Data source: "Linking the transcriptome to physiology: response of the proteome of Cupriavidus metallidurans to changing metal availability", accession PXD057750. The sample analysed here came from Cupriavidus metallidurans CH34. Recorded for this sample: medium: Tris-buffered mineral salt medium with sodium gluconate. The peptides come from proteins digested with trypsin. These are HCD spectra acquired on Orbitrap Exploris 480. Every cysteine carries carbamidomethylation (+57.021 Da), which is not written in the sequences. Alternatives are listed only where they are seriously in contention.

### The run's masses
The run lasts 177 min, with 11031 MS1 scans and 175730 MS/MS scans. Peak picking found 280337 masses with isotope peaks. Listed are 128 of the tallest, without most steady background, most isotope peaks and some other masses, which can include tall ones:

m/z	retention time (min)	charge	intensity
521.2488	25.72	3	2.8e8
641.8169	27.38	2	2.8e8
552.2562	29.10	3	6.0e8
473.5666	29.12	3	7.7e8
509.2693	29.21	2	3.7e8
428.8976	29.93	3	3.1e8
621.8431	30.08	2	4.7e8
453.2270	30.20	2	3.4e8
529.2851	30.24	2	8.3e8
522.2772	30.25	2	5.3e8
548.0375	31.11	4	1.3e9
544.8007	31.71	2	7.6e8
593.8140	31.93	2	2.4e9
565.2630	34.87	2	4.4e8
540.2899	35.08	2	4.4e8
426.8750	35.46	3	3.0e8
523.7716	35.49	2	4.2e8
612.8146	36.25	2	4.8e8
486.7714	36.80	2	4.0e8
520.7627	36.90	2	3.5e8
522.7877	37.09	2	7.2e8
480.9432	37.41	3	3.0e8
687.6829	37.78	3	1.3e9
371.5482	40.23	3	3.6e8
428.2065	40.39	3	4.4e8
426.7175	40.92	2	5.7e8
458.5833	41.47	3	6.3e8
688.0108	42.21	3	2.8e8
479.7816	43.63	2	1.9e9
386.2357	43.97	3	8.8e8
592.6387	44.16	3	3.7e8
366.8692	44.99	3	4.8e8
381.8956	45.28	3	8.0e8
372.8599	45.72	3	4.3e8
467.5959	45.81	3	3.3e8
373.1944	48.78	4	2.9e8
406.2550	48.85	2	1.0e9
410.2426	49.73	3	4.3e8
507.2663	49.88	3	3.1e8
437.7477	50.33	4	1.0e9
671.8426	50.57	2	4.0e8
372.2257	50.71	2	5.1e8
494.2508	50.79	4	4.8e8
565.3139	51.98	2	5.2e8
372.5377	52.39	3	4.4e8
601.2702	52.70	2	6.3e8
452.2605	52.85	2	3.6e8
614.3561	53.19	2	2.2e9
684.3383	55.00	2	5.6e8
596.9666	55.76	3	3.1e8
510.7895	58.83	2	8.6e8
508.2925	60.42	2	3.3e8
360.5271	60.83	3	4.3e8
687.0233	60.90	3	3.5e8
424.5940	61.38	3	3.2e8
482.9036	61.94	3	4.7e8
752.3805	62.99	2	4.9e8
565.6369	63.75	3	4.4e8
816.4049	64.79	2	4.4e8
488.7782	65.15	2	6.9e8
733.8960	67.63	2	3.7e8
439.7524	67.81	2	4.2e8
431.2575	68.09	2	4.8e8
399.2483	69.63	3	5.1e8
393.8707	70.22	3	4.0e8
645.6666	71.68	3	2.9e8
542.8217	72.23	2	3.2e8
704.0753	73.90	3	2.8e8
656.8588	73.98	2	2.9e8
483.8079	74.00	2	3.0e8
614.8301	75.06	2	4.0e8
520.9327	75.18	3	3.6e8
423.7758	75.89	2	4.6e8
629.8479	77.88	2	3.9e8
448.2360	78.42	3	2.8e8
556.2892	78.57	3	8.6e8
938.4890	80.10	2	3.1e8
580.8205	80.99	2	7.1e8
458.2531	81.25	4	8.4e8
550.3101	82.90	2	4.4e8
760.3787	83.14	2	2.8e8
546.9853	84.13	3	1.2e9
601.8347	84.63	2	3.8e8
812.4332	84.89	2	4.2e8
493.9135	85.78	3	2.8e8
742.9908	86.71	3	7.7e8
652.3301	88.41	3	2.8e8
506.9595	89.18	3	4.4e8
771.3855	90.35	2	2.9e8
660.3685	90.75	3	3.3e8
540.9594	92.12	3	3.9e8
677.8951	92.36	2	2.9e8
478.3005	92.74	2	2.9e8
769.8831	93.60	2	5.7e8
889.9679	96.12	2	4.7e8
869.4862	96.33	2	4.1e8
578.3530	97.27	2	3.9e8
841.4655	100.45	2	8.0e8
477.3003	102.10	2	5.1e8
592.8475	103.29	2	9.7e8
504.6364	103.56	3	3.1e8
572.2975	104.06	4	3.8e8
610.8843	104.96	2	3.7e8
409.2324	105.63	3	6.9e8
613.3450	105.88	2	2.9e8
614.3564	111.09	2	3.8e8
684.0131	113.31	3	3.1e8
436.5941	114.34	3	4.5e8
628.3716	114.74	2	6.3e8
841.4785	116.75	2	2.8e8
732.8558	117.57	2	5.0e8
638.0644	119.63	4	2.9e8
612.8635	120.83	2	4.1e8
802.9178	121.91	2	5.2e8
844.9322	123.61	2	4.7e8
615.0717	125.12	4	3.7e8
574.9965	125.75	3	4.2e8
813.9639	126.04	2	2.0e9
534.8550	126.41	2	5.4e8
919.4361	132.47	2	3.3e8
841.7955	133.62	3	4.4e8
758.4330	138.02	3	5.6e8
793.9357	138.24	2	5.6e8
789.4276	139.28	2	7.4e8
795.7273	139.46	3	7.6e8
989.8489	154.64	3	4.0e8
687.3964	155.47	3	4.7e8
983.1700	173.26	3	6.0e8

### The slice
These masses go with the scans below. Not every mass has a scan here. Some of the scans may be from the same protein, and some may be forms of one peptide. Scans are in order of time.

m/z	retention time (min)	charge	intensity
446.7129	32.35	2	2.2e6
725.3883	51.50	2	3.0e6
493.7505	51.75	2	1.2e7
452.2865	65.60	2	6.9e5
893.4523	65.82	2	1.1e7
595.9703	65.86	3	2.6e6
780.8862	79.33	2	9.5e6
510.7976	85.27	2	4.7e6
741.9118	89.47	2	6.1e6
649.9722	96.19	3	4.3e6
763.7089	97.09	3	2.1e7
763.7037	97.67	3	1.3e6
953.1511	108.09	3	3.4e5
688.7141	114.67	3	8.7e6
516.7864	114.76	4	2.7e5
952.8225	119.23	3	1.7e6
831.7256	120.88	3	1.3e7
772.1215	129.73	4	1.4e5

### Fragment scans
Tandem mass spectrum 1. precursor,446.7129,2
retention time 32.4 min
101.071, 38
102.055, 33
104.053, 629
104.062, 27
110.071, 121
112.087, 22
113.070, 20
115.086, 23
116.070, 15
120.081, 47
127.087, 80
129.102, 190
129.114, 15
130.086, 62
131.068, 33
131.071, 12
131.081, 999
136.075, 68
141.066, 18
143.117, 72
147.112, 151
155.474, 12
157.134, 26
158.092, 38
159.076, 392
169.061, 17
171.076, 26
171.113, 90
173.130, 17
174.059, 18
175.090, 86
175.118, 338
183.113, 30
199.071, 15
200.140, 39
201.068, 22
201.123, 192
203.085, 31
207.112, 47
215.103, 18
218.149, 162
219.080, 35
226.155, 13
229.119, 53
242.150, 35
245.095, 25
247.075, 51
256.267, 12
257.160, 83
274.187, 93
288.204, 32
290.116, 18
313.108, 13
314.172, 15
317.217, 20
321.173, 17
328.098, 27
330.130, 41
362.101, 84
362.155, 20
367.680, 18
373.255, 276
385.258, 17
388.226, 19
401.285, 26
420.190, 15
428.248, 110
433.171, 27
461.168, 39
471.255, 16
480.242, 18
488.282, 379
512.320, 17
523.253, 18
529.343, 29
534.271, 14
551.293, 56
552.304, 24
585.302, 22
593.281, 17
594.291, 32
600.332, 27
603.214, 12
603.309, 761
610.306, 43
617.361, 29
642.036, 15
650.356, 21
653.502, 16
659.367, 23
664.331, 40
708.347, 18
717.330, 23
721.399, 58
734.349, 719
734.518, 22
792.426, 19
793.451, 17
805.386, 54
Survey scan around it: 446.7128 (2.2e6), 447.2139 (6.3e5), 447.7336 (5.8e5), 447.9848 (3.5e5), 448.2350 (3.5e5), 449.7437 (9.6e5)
Peak annotations: 175.118 y1 +R, 274.187 y2 +V, 373.255 y3 +V, 488.282 y4 +D, 603.309 y5 +D, 734.349 y6 +M, 367.680 y6²⁺, 805.386 y7 +A, 159.076 b2 +SA, 290.116 b3 +M, 158.092 y1-NH3, 257.160 y2-NH3, 471.255 y4-NH3, 585.302 y5-H2O, 141.066 b2-H2O, 131.081 a2, 175.090 internal AM-CO, 203.085 internal AM, 215.103 internal DV, 219.080 internal MD-CO, 247.075 internal MD, 314.172 internal DVV, 330.130 internal DDV, 362.101 internal MDD, 461.168 internal MDDV, 104.053 immonium M, 112.087 immonium R-NH3, 129.114 immonium R
What it could be:
* SAMDDVVR | 99%
Source protein: Uncharacterized protein (Rmet_4899, Q1LDL5)
Further peaks fit a co-eluting peptide: VAAVYGGVR (2+, m/z 446.26): 171.113 b2, 242.150 b3, 551.293 y5, 650.356 y6, 721.399 y7

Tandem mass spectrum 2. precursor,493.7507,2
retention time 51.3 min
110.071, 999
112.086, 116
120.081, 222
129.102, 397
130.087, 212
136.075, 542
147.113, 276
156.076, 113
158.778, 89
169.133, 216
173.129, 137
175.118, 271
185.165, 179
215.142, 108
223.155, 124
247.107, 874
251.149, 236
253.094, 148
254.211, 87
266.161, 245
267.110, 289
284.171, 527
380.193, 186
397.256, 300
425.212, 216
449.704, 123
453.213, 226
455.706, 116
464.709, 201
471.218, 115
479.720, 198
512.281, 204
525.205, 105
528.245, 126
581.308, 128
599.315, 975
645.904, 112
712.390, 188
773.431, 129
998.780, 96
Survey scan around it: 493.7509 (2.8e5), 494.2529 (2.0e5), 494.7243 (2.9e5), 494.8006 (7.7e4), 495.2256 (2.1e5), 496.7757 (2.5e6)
Peak annotations: 147.113 y1 +K, 284.171 y2 +H, 397.256 y3 +L, 512.281 y4 +D, 599.315 y5 +S, 129.102 y1-H2O, 130.087 y1-NH3, 266.161 y2-H2O, 581.308 y5-H2O, 247.107 a2, 223.155 internal LH-CO, 251.149 internal LH, 110.071 immonium H, 136.075 immonium Y
What it could be:
* (-17.03)-QYLSDLHK | 99%
Source protein: L,D-TPase catalytic domain-containing protein (Rmet_3815, Q1LGP1)

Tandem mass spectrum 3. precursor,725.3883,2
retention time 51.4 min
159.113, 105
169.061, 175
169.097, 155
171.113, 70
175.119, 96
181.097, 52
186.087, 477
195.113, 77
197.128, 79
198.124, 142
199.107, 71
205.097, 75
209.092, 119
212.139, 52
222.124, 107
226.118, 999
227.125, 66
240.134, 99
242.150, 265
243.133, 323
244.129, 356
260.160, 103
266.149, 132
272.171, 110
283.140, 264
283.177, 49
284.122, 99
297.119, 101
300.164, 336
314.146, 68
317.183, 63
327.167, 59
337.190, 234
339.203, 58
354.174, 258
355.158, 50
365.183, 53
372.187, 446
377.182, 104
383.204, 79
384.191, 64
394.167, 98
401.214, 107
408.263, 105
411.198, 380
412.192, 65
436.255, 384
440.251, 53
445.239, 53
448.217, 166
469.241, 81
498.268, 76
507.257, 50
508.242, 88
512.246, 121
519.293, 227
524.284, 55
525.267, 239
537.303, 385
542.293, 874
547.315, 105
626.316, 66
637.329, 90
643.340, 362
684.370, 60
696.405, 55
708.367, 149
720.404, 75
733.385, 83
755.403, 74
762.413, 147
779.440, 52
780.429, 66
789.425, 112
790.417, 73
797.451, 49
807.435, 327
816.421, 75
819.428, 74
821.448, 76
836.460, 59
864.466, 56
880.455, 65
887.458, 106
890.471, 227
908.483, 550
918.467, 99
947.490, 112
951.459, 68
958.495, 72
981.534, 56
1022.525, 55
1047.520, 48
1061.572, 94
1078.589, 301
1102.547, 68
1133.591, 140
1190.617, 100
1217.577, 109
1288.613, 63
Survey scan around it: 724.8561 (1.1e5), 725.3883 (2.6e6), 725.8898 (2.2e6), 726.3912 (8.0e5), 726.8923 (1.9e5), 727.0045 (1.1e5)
Peak annotations: 260.160 y2 +QL, 317.183 y3 +G, 445.239 y4 +Q, 542.293 y5 +P, 643.340 y6 +T, 981.534 y10, 1078.589 y11 +P, 244.129 b2 +DK, 372.187 b3 +Q, 469.241 b4 +P, 637.329 b6 +PA, 708.367 b7 +A, 807.435 b8 +V, 908.483 b9 +T, 1133.591 b11 +PQ, 1190.617 b12 +G, 242.150 y2-H2O, 243.133 y2-NH3, 525.267 y5-NH3, 626.316 y6-NH3, 226.118 b2-H2O, 354.174 b3-H2O, 355.158 b3-NH3, 789.425 b8-H2O, 890.471 b9-H2O, 779.440 a8, 169.097 internal PA, 171.113 internal AV, 181.097 internal TP-H2O, 186.087 internal QG, 195.113 internal PP, 199.107 internal TP, 240.134 internal PAA, 266.149 internal PPA, 283.140 internal PQG, 314.146 internal QGQ, 327.167 internal TPQ, 337.190 internal PPAA, 339.203 internal PAAV, 384.191 internal TPQG, 411.198 internal PQGQ, 436.255 internal PPAAV, 440.251 internal PAAVT, 537.303 internal PPAAVT
What it could be:
* DKQPPAAVTPQGQL | 99%
Source protein: Uncharacterized protein (Rmet_4899, Q1LDL5)
Further peaks fit a co-eluting peptide: SVNTEYASVPEPR (2+, m/z 724.86): 175.119 y1, 272.171 y2, 401.214 y3, 498.268 y4, 684.370 y6, 755.403 y7, 918.467 y8

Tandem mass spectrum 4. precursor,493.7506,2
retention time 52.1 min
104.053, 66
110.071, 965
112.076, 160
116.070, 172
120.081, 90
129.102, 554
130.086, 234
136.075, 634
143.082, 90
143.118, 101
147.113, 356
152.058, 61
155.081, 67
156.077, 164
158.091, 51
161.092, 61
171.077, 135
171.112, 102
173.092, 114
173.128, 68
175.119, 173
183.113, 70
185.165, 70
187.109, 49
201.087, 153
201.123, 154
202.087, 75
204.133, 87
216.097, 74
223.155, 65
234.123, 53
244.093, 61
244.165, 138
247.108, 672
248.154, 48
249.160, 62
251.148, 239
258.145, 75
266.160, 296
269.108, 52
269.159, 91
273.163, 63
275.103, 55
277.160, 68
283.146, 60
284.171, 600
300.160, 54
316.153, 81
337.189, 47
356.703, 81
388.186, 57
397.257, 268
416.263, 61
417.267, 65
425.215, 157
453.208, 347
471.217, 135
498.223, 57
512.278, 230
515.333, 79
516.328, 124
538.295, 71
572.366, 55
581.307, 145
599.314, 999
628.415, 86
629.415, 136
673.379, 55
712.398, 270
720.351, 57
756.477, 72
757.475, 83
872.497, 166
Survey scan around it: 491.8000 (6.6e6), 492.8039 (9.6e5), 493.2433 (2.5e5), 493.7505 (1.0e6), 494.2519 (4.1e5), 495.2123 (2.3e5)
Same precursor as scan 2. Recurring here: scan 2's y1, y2, y3, y4 and y5.
Peak annotations: 147.113 y1 +K, 284.171 y2 +H, 397.257 y3 +L, 512.278 y4 +D, 599.314 y5 +S, 300.160 y5²⁺, 712.398 y6 +L, 356.703 y6²⁺, 275.103 b2 +(-17.03)-QY, 388.186 b3 +L, 129.102 y1-H2O, 130.086 y1-NH3, 266.160 y2-H2O, 581.307 y5-H2O, 247.108 a2, 173.128 internal LS-CO, 183.113 internal LS-H2O, 201.123 internal LS, 223.155 internal LH-CO, 251.148 internal LH, 453.208 internal SDLH, 110.071 immonium H, 136.075 immonium Y
What it could be:
* (-17.03)-QYLSDLHK | 99%
Source protein: L,D-TPase catalytic domain-containing protein (Rmet_3815, Q1LGP1)

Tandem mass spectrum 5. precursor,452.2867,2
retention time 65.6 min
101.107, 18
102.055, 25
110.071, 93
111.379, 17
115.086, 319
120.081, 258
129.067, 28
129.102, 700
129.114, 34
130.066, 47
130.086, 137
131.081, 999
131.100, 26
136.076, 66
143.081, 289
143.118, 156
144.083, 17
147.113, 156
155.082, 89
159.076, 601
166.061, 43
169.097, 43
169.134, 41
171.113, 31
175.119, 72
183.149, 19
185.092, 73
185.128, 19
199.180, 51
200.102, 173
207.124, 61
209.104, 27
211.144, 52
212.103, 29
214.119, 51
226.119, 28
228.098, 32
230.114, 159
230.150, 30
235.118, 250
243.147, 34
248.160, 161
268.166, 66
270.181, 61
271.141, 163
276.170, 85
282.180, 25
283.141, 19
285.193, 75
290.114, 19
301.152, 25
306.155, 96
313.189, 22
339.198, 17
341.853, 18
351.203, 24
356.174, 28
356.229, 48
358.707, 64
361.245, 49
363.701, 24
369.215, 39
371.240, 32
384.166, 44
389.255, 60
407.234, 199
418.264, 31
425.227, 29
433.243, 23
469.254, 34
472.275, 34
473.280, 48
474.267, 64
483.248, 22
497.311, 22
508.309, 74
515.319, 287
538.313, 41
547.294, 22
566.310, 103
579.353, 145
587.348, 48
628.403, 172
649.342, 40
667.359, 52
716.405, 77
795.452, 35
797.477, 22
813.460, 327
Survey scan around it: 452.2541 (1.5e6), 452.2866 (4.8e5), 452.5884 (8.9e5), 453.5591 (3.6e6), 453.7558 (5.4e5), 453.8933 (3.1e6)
Peak annotations: 147.113 y1 +K, 248.160 y2 +T, 361.245 y3 +L, 418.264 y4 +G, 515.319 y5 +P, 628.403 y6 +L, 276.170 b2 +FK, 389.255 b3 +L, 129.102 y1-H2O, 130.086 y1-NH3, 230.150 y2-H2O, 497.311 y5-H2O, 371.240 b3-H2O, 101.107 immonium K, 120.081 immonium F
What it could be:
* FKLPGLTK | 99%
Source protein: Uncharacterized protein (Rmet_4899, Q1LDL5)
Further peaks fit a co-eluting peptide: SAAAAGIPHAFLTK (3+, m/z 452.25): 159.076 b2, 230.114 b3, 301.152 b4, 508.309 y4, 579.353 y5, 716.405 y6, 813.460 y7

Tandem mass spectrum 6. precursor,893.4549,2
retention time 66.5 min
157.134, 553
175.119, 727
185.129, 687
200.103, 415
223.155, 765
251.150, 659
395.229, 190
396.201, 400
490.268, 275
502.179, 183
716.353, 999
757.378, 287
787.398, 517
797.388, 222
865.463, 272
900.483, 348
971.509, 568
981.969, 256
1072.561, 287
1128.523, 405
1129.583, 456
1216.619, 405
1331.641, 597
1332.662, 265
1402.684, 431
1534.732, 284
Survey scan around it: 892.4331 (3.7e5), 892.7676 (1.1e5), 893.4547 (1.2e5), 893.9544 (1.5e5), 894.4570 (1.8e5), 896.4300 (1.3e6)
Peak annotations: 175.119 y1 +R, 490.268 y4 +SLD, 716.353 y6 +PE, 787.398 y7 +A, 900.483 y8 +L, 971.509 y9 +A, 1072.561 y10 +T, 1129.583 y11 +G, 1216.619 y12 +S, 1331.641 y13 +D, 1402.684 y14 +A, 185.129 b2 +AI, 797.388 b9-H2O, 157.134 a2, 200.103 internal AQ
What it could be:
* AIAQADSGTALAPESLDR | 99%
Source protein: L,D-TPase catalytic domain-containing protein (Rmet_3815, Q1LGP1)

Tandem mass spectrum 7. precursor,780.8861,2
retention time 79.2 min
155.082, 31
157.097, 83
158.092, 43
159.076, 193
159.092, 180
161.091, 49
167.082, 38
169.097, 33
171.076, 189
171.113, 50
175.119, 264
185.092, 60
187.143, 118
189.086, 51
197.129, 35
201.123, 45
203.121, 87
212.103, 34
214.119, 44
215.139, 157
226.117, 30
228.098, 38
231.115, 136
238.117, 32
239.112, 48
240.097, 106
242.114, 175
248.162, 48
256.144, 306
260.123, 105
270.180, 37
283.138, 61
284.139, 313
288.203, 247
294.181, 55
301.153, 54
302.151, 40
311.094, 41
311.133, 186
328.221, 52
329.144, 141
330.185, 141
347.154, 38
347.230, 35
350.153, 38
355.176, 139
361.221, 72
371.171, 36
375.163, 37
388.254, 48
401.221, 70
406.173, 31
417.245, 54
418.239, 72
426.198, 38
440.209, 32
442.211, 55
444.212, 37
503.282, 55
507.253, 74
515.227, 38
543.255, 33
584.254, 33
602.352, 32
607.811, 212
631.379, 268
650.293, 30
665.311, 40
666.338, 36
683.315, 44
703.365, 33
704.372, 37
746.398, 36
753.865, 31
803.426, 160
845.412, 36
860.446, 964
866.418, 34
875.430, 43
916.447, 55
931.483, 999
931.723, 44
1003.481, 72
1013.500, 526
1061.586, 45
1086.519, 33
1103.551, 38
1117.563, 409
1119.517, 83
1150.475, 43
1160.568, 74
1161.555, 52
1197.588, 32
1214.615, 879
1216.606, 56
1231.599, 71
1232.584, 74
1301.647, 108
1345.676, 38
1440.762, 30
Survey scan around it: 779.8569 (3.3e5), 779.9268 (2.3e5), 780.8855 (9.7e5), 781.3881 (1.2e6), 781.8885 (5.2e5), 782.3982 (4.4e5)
Peak annotations: 175.119 y1 +R, 288.203 y2 +I, 417.245 y3 +E, 631.379 y5 +TI, 746.398 y6 +D, 803.426 y7 +G, 860.446 y8 +G, 931.483 y9 +A, 1117.563 y10 +W, 1214.615 y11 +P, 607.811 y11²⁺, 1301.647 y12 +S, 159.076 b2 +TG, 260.123 b3 +T, 347.154 b4 +S, 444.212 b5 +P, 158.092 y1-NH3, 1197.588 y11-NH3, 242.114 b3-H2O, 329.144 b4-H2O, 426.198 b5-H2O, 683.315 b7-H2O, 157.097 internal SP-CO, 161.091 internal TS-CO, 167.082 internal SP-H2O, 171.076 internal TS-H2O, 185.092 internal SP, 187.143 internal TI-CO, 189.086 internal TS, 197.129 internal TI-H2O, 215.139 internal TI, 256.144 internal PW-CO, 284.139 internal PW, 355.176 internal PWA, 371.171 internal SPW, 442.211 internal SPWA, 159.092 immonium W
What it could be:
* TGTSPWAGGDTIEIR | 99%
Source protein: Uncharacterized protein (Rmet_4899, Q1LDL5)

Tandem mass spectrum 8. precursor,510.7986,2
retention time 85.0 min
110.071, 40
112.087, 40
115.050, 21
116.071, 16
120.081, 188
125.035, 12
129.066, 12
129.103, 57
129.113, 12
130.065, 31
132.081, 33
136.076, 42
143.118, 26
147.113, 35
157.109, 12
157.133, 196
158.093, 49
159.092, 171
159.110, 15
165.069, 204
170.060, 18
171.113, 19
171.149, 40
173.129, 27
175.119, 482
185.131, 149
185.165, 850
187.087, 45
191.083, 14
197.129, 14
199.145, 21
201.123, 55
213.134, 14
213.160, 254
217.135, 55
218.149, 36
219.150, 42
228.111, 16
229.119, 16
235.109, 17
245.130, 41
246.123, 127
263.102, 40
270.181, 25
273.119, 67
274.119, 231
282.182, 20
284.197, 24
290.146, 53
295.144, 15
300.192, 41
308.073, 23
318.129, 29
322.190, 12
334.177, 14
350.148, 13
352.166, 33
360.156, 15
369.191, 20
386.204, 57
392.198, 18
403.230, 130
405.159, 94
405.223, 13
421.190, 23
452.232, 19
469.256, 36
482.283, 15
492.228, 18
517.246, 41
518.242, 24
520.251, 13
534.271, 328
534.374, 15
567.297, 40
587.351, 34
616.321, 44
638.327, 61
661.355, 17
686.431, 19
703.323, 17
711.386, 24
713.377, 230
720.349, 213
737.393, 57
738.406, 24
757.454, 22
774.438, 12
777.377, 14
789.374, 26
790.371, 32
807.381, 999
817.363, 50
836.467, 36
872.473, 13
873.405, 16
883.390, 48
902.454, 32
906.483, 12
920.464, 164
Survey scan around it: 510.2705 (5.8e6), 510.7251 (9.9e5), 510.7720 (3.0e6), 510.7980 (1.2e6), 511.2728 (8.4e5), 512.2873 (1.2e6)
Peak annotations: 147.113 y1 +K, 218.149 y2 +A, 567.297 y4 +YW, 638.327 y5 +A, 737.393 y6 +V, 836.467 y7 +V, 185.131 b2 +AL, 284.197 b3 +V, 129.103 y1-H2O, 201.123 y2-NH3, 157.133 a2, 136.076 immonium Y, 159.092 immonium W
What it could be:
* ALVVAYWAK | 85%
Source protein: Uncharacterized protein (Rmet_4899, Q1LDL5)
Further peaks fit a co-eluting peptide: VLSWMIDR (2+, m/z 510.27): 175.119 y1, 213.160 b2, 290.146 y2, 300.192 b3, 403.230 y3, 534.271 y4, 720.349 y5, 807.381 y6, 920.464 y7

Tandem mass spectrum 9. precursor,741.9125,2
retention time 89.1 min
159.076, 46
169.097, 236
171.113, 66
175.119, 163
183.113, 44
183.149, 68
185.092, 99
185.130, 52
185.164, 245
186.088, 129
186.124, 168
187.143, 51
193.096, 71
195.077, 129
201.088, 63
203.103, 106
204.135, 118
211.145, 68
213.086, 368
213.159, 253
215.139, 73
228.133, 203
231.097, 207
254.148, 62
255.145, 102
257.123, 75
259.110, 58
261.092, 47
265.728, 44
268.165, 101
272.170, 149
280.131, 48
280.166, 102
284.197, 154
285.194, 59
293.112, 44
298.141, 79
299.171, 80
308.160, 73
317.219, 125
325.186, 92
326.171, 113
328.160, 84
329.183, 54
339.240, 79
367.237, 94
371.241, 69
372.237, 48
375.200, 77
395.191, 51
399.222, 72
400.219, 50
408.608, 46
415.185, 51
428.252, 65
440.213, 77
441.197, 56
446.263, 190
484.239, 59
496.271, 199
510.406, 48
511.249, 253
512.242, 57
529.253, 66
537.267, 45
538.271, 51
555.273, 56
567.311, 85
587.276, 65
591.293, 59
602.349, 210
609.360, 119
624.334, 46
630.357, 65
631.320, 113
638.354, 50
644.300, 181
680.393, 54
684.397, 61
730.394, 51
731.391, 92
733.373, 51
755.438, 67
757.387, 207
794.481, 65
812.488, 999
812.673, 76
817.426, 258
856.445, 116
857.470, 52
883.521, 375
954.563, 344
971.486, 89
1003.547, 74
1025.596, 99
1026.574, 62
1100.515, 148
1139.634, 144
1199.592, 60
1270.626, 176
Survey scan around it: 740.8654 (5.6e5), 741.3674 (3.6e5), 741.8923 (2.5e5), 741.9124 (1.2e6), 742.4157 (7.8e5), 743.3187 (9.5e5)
Peak annotations: 204.135 y2 +GK, 317.219 y3 +L, 446.263 y4 +E, 602.349 y6 +GV, 812.488 y8 +PL, 883.521 y9 +A, 954.563 y10 +A, 1025.596 y11 +A, 1139.634 y12 +N, 231.097 b2 +ET, 529.253 b5 +LNA, 186.124 y2-H2O, 428.252 y4-H2O, 794.481 y8-H2O, 213.086 b2-H2O, 326.171 b3-H2O, 440.213 b4-H2O, 441.197 b4-NH3, 511.249 b5-H2O, 512.242 b5-NH3, 203.103 a2, 257.123 internal NAA, 268.165 internal PLG, 299.171 internal LNA, 328.160 internal NAAA, 329.183 internal TLN, 399.222 internal LGVE, 400.219 internal TLNA, 496.271 internal PLGVE, 609.360 internal PLGVEL
What it could be:
* ETLNAAAPLGVELGK | 99%
Source protein: Uncharacterized protein (Rmet_4899, Q1LDL5)

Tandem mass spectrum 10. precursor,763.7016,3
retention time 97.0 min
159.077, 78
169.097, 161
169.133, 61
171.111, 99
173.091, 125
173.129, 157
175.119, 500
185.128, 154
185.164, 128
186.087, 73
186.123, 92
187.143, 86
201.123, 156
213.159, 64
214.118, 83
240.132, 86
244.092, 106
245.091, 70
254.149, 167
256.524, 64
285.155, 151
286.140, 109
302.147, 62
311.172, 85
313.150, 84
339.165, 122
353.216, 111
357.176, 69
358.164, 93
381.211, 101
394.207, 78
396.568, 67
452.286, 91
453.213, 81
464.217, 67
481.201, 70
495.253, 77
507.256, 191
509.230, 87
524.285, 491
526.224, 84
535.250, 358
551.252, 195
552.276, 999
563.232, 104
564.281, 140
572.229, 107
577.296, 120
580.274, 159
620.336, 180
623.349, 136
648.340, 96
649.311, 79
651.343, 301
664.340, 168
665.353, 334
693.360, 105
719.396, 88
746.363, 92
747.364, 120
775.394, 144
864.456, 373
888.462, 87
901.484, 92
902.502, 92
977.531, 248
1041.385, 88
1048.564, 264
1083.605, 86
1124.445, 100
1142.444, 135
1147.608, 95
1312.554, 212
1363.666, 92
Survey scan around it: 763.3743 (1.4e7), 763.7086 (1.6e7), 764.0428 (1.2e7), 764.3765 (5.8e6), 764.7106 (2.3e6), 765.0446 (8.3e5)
Peak annotations: 175.119 y1 +R, 551.252 y4 +NFD, 664.340 y5 +L, 864.456 y7 +VT, 977.531 y8 +L, 1048.564 y9 +A, 173.091 b2 +AT, 1041.385 b9, 1142.444 b10 +T, 1312.554 b12 +VA, 747.364 y6-H2O, 254.149 b3-H2O, 1124.445 b10-H2O
What it could be:
* ATVNCDQHDTVALVTLNFDR | 90%
Source protein: Uncharacterized protein (Rmet_4899, Q1LDL5)

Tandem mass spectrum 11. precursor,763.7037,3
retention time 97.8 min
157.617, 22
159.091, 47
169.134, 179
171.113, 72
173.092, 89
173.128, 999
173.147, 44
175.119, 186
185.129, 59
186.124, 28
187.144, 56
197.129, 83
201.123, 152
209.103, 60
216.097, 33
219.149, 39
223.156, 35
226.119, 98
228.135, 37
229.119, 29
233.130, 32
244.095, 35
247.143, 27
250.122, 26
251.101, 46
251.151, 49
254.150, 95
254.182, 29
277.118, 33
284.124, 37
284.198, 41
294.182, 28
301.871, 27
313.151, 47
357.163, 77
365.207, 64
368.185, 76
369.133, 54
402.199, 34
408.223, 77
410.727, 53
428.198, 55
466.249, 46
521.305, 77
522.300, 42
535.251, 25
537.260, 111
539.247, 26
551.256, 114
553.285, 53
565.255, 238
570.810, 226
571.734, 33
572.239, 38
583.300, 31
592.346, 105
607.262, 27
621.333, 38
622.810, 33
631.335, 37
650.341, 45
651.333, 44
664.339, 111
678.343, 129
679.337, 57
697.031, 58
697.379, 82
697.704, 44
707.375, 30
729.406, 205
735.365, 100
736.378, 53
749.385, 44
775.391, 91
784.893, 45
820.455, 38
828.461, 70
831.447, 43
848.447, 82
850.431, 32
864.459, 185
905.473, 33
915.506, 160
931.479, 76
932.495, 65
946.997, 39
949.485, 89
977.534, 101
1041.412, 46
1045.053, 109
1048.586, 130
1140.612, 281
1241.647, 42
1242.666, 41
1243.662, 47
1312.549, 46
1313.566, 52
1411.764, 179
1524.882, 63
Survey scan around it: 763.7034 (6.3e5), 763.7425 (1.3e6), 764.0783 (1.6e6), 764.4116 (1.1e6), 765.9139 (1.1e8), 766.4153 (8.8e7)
Same precursor as scan 10. The peaks in common include scan 10's b2, b12, y1, y4, y5, y7, y8 and y9.
Peak annotations: 175.119 y1 +R, 551.256 y4 +NFD, 664.339 y5 +L, 864.459 y7 +VT, 977.534 y8 +L, 1048.586 y9 +A, 173.092 b2 +AT, 1041.412 b9, 571.734 b10²⁺ +T, 1312.549 b12 +VA, 254.150 b3-H2O, 572.239 b10²⁺ 13C
What it could be:
* ATVNCDQHDTVALVTLNFDR | 90%
Source protein: Uncharacterized protein (Rmet_4899, Q1LDL5)

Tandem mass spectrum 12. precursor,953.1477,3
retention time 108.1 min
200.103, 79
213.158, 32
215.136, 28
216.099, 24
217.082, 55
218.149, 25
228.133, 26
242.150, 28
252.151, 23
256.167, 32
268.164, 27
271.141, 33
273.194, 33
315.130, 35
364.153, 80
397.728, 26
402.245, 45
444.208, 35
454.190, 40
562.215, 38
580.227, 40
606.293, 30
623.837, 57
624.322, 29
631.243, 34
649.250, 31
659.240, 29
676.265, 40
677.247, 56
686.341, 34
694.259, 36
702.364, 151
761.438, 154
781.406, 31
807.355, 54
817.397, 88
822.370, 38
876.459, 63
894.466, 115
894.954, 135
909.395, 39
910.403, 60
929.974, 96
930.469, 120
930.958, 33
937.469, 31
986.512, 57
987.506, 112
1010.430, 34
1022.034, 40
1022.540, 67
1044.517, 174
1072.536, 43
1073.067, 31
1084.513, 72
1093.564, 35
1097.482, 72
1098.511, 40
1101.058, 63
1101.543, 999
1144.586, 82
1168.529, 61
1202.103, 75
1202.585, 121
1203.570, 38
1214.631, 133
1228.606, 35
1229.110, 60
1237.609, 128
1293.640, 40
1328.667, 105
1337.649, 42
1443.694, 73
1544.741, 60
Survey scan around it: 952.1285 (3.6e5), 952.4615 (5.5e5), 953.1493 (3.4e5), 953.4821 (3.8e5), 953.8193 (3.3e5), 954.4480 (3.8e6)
Peak annotations: 761.438 y7, 876.459 y8 +N(+0.98), 623.837 y11²⁺ +RVD, 781.406 y14²⁺ +SLD, 894.466 y16²⁺ +PE, 929.974 y17²⁺ +A, 986.512 y18²⁺ +L, 1022.034 y19²⁺ +A, 1072.536 y20²⁺ +T, 1101.058 y21²⁺ +G, 1144.586 y22²⁺ +S, 1202.103 y23²⁺ +D, 1237.609 y24²⁺ +A, 256.167 b3 +AIA, 1084.513 b22²⁺, 1228.606 y24-H2O²⁺, 1229.110 y24-NH3²⁺, 1328.667 y26-NH3²⁺, 271.141 internal AQA, 315.130 internal QAD, 930.469 y17²⁺ 13C, 1022.540 y19²⁺ 13C
What it could be:
* AIAQADSGTALAPESLDRVDN(+0.98)ALTVAMR | 98%
Source protein: L,D-TPase catalytic domain-containing protein (Rmet_3815, Q1LGP1)

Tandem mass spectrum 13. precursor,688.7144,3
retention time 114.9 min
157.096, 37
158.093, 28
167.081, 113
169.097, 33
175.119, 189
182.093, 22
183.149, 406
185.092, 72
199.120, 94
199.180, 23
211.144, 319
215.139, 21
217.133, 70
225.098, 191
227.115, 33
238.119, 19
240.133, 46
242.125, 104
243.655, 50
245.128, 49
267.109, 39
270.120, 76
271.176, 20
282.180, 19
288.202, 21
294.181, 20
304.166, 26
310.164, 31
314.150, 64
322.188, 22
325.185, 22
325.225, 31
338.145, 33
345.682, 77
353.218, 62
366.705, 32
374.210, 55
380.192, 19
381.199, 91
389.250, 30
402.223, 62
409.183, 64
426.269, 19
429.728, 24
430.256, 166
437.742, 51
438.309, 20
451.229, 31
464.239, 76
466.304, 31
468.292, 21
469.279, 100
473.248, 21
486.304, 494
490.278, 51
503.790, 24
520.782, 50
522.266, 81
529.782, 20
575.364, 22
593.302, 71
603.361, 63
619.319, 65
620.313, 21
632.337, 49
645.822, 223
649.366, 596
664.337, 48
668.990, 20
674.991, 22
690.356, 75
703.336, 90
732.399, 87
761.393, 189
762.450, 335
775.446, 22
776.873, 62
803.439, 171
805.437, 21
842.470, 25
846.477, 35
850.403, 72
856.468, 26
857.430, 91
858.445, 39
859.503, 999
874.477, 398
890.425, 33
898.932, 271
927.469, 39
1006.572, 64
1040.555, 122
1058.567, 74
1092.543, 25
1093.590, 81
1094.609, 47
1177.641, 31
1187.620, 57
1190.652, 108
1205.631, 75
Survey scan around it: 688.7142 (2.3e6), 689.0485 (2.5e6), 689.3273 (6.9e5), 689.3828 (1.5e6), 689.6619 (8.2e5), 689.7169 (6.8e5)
Peak annotations: 175.119 y1 +R, 288.202 y2 +L, 389.250 y3 +T, 486.304 y4 +P, 243.655 y4²⁺, 649.366 y5 +Y, 325.185 y5²⁺, 762.450 y6 +L, 859.503 y7 +P, 430.256 y7²⁺, 1006.572 y8 +F, 503.790 y8²⁺, 1190.652 y10 +PS, 856.468 y15²⁺, 211.144 b2 +LP, 282.180 b3 +A, 353.218 b4 +A, 466.304 b5 +I, 603.361 b6 +H, 732.399 b7 +E, 366.705 b7²⁺, 803.439 b8 +A, 402.223 b8²⁺, 874.477 b9 +A, 437.742 b9²⁺, 1058.567 b11 +PS, 529.782 b11²⁺, 1205.631 b12 +F, 158.093 y1-NH3, 271.176 y2-NH3, 468.292 y4-H2O, 469.279 y4-NH3, 632.337 y5-NH3, 842.470 y7-NH3, 1040.555 b11-H2O, 520.782 b11-H2O²⁺, 1187.620 b12-H2O, 183.149 a2, 325.225 a4, 438.309 a5, 575.364 a6, 775.446 a8, 846.477 a9, 1177.641 a12, 157.096 internal PS-CO, 167.081 internal PS-H2O, 169.097 internal PA, 185.092 internal PS, 215.139 internal TL, 217.133 internal FP-CO, 240.133 internal PAA, 245.128 internal FP, 267.109 internal HE, 322.188 internal AIH, 338.145 internal HEA, 374.210 internal PLY, 380.192 internal IHE, 409.183 internal HEAA, 451.229 internal AIHE, 490.278 internal PAAIH, 619.319 internal PAAIHE
What it could be:
* LPAAIHEAAPSFPLYPTLR | 99%
Source protein: L,D-TPase catalytic domain-containing protein (Rmet_3815, Q1LGP1)

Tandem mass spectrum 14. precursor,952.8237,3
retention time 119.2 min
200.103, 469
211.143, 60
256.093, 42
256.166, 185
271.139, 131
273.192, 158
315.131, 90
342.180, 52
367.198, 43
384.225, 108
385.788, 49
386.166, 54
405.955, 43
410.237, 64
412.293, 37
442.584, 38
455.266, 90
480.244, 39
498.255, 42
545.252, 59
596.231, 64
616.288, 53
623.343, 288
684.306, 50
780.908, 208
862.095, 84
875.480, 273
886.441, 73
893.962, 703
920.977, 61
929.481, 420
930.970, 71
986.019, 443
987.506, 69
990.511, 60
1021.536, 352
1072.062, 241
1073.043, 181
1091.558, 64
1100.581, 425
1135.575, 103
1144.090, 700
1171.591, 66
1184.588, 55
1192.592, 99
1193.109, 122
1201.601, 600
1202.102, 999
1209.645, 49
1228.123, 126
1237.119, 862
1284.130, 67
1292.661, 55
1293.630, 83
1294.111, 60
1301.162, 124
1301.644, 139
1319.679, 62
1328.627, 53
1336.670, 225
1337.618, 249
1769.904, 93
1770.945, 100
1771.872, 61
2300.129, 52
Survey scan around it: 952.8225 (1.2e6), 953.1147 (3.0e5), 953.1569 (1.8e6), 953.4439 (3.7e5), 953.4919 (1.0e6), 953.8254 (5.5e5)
Relative to scan 12, this peptide measures about 0.97 Da lighter. Shared peaks include that scan's b3. Shifted by that mass, divided by the ion's charge: that scan's y8 to 875.480, y11²⁺ to 623.343, y14²⁺ to 780.908, y16²⁺ to 893.962, y17²⁺ to 929.481.
Peak annotations: 875.480 y8, 990.511 y9 +D, 623.343 y11²⁺ +RV, 780.908 y14²⁺ +SLD, 893.962 y16²⁺ +PE, 929.481 y17²⁺ +A, 986.019 y18²⁺ +L, 1021.536 y19²⁺ +A, 1072.062 y20²⁺ +T, 1100.581 y21²⁺ +G, 1144.090 y22²⁺ +S, 1201.601 y23²⁺ +D, 1237.119 y24²⁺ +A, 1301.162 y25²⁺ +Q, 1336.670 y26²⁺ +A, 256.166 b3 +AIA, 384.225 b4 +Q, 455.266 b5 +A, 886.441 b10, 1769.904 y16-NH3, 920.977 y17-NH3²⁺, 1091.558 y21-H2O²⁺, 1135.575 y22-NH3²⁺, 1192.592 y23-H2O²⁺, 1193.109 y23-NH3²⁺, 1228.123 y24-H2O²⁺, 1292.661 y25-NH3²⁺, 367.198 b4-NH3, 200.103 internal AQ, 271.139 internal AQA, 315.131 internal QAD, 386.166 internal AQAD, 1202.102 y23²⁺ 13C
What it could be:
* AIAQADSGTALAPESLDRVDNALTVAMR | 99%
Source protein: L,D-TPase catalytic domain-containing protein (Rmet_3815, Q1LGP1)

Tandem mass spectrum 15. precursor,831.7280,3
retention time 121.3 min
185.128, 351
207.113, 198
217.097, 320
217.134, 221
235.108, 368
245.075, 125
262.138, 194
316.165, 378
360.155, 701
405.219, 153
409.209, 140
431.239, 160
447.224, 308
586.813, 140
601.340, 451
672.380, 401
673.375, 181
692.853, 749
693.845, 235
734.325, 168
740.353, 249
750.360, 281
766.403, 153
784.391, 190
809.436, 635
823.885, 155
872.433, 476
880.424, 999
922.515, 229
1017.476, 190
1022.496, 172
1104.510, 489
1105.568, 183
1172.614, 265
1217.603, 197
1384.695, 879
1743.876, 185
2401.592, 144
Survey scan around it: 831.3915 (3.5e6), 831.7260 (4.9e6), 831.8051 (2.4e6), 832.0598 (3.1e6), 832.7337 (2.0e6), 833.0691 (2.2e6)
Peak annotations: 431.239 y4, 601.340 y6 +AV, 672.380 y7 +A, 809.436 y8 +H, 922.515 y9 +L, 1172.614 y11 +SY, 586.813 y11²⁺, 1384.695 y13 +PD, 692.853 y13²⁺, 750.360 y14²⁺ +D, 823.885 y15²⁺ +F, 1743.876 y16 +P, 872.433 y16²⁺, 235.108 b2 +FS, 405.219 b4 +VA, 217.097 b2-H2O, 316.165 b3-H2O, 207.113 a2, 245.075 internal DE, 360.155 internal PFD
What it could be:
* FSVADETPFDPDSYLHAAVAANR | 99%
Source protein: L,D-TPase catalytic domain-containing protein (Rmet_3815, Q1LGP1)

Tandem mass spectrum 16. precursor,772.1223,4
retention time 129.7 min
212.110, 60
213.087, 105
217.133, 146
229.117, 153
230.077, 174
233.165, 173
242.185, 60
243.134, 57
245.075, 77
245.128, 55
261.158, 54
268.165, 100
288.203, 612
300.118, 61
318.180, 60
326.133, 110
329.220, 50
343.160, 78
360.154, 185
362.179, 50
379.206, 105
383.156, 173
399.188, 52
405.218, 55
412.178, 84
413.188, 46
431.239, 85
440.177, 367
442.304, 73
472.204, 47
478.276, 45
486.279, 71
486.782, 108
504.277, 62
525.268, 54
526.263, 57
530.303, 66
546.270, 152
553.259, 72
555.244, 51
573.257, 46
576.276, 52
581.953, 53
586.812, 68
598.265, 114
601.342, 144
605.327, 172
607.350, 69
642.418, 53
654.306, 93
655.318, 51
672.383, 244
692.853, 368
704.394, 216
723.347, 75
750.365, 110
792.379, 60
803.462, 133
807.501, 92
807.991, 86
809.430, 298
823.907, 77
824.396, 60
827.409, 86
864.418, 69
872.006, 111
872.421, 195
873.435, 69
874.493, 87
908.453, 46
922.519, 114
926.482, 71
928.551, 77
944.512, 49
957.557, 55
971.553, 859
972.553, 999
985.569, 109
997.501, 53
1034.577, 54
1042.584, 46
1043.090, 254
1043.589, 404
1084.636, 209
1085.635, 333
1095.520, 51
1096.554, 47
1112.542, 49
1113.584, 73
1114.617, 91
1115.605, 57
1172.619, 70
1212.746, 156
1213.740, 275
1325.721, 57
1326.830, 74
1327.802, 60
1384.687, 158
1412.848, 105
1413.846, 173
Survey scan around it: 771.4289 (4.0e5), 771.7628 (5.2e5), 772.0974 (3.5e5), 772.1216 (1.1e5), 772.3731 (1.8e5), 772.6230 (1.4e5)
Against scan 15, this peptide measures about 592.30 Da heavier. Shared peaks include scan 15's y8, y9, y11, y11²⁺, y13, y13²⁺, y14²⁺ and y16²⁺. Moved by the same mass: that scan's b2 to 827.409 (b7 here), b4 to 997.501 (b9 here).
Peak annotations: 431.239 y4, 530.303 y5 +V, 601.342 y6 +A, 672.383 y7 +A, 809.430 y8 +H, 405.218 y8²⁺, 922.519 y9 +L, 1172.619 y11 +SY, 586.812 y11²⁺, 1384.687 y13 +PD, 692.853 y13²⁺, 750.365 y14²⁺ +D, 823.907 y15²⁺ +F, 872.421 y16²⁺ +P, 581.953 y16³⁺, 379.206 b3 +QIH, 478.276 b4 +V, 827.409 b7 +N(+0.98)FS, 926.482 b8 +V, 997.501 b9 +A, 1112.542 b10 +D, 362.179 b3-NH3, 576.276 b5-NH3, 723.347 b6-NH3, 908.453 b8-H2O, 1095.520 b10-NH3, 300.118 internal PDS, 360.154 internal PFD
What it could be:
* QIHVN(+0.98)FSVADETPFDPDSYLHAAVAANR | 95%
Source protein: L,D-TPase catalytic domain-containing protein (Rmet_3815, Q1LGP1)

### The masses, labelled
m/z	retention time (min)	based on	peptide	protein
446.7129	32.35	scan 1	SAMDDVVR	Uncharacterized protein (Q1LDL5)
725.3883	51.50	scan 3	DKQPPAAVTPQGQL	Uncharacterized protein (Q1LDL5)
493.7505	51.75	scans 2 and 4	(-17.03)-QYLSDLHK	L,D-TPase catalytic domain-containing protein (Q1LGP1)
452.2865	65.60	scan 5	FKLPGLTK	Uncharacterized protein (Q1LDL5)
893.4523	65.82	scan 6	AIAQADSGTALAPESLDR	L,D-TPase catalytic domain-containing protein (Q1LGP1)
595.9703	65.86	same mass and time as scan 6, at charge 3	AIAQADSGTALAPESLDR	L,D-TPase catalytic domain-containing protein (Q1LGP1)
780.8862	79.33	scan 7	TGTSPWAGGDTIEIR	Uncharacterized protein (Q1LDL5)
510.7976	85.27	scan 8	ALVVAYWAK	Uncharacterized protein (Q1LDL5)
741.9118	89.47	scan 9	ETLNAAAPLGVELGK	Uncharacterized protein (Q1LDL5)
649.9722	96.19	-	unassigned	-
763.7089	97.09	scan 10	ATVNCDQHDTVALVTLNFDR	Uncharacterized protein (Q1LDL5)
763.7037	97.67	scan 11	ATVNCDQHDTVALVTLNFDR	Uncharacterized protein (Q1LDL5)
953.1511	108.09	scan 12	AIAQADSGTALAPESLDRVDN(+0.98)ALTVAMR	L,D-TPase catalytic domain-containing protein (Q1LGP1)
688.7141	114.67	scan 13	LPAAIHEAAPSFPLYPTLR	L,D-TPase catalytic domain-containing protein (Q1LGP1)
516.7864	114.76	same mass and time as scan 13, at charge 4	LPAAIHEAAPSFPLYPTLR	L,D-TPase catalytic domain-containing protein (Q1LGP1)
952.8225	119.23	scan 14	AIAQADSGTALAPESLDRVDNALTVAMR	L,D-TPase catalytic domain-containing protein (Q1LGP1)
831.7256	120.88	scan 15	FSVADETPFDPDSYLHAAVAANR	L,D-TPase catalytic domain-containing protein (Q1LGP1)
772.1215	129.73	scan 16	QIHVN(+0.98)FSVADETPFDPDSYLHAAVAANR	L,D-TPase catalytic domain-containing protein (Q1LGP1)

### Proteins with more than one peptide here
- Scans 1, 3, 5, 7, 8, 9, 10 and 11: 7 peptides of Uncharacterized protein (Rmet_4899, Q1LDL5). These scans cover residues 20-34, 49-63, 68-103, 143-151 and 165-178 of its 178 residues.
- Scans 2, 4, 6, 12, 13, 14, 15 and 16: 6 peptides of L,D-TPase catalytic domain-containing protein (Rmet_3815, Q1LGP1). These scans cover residues 84-119 and 126-172 of its 540 residues.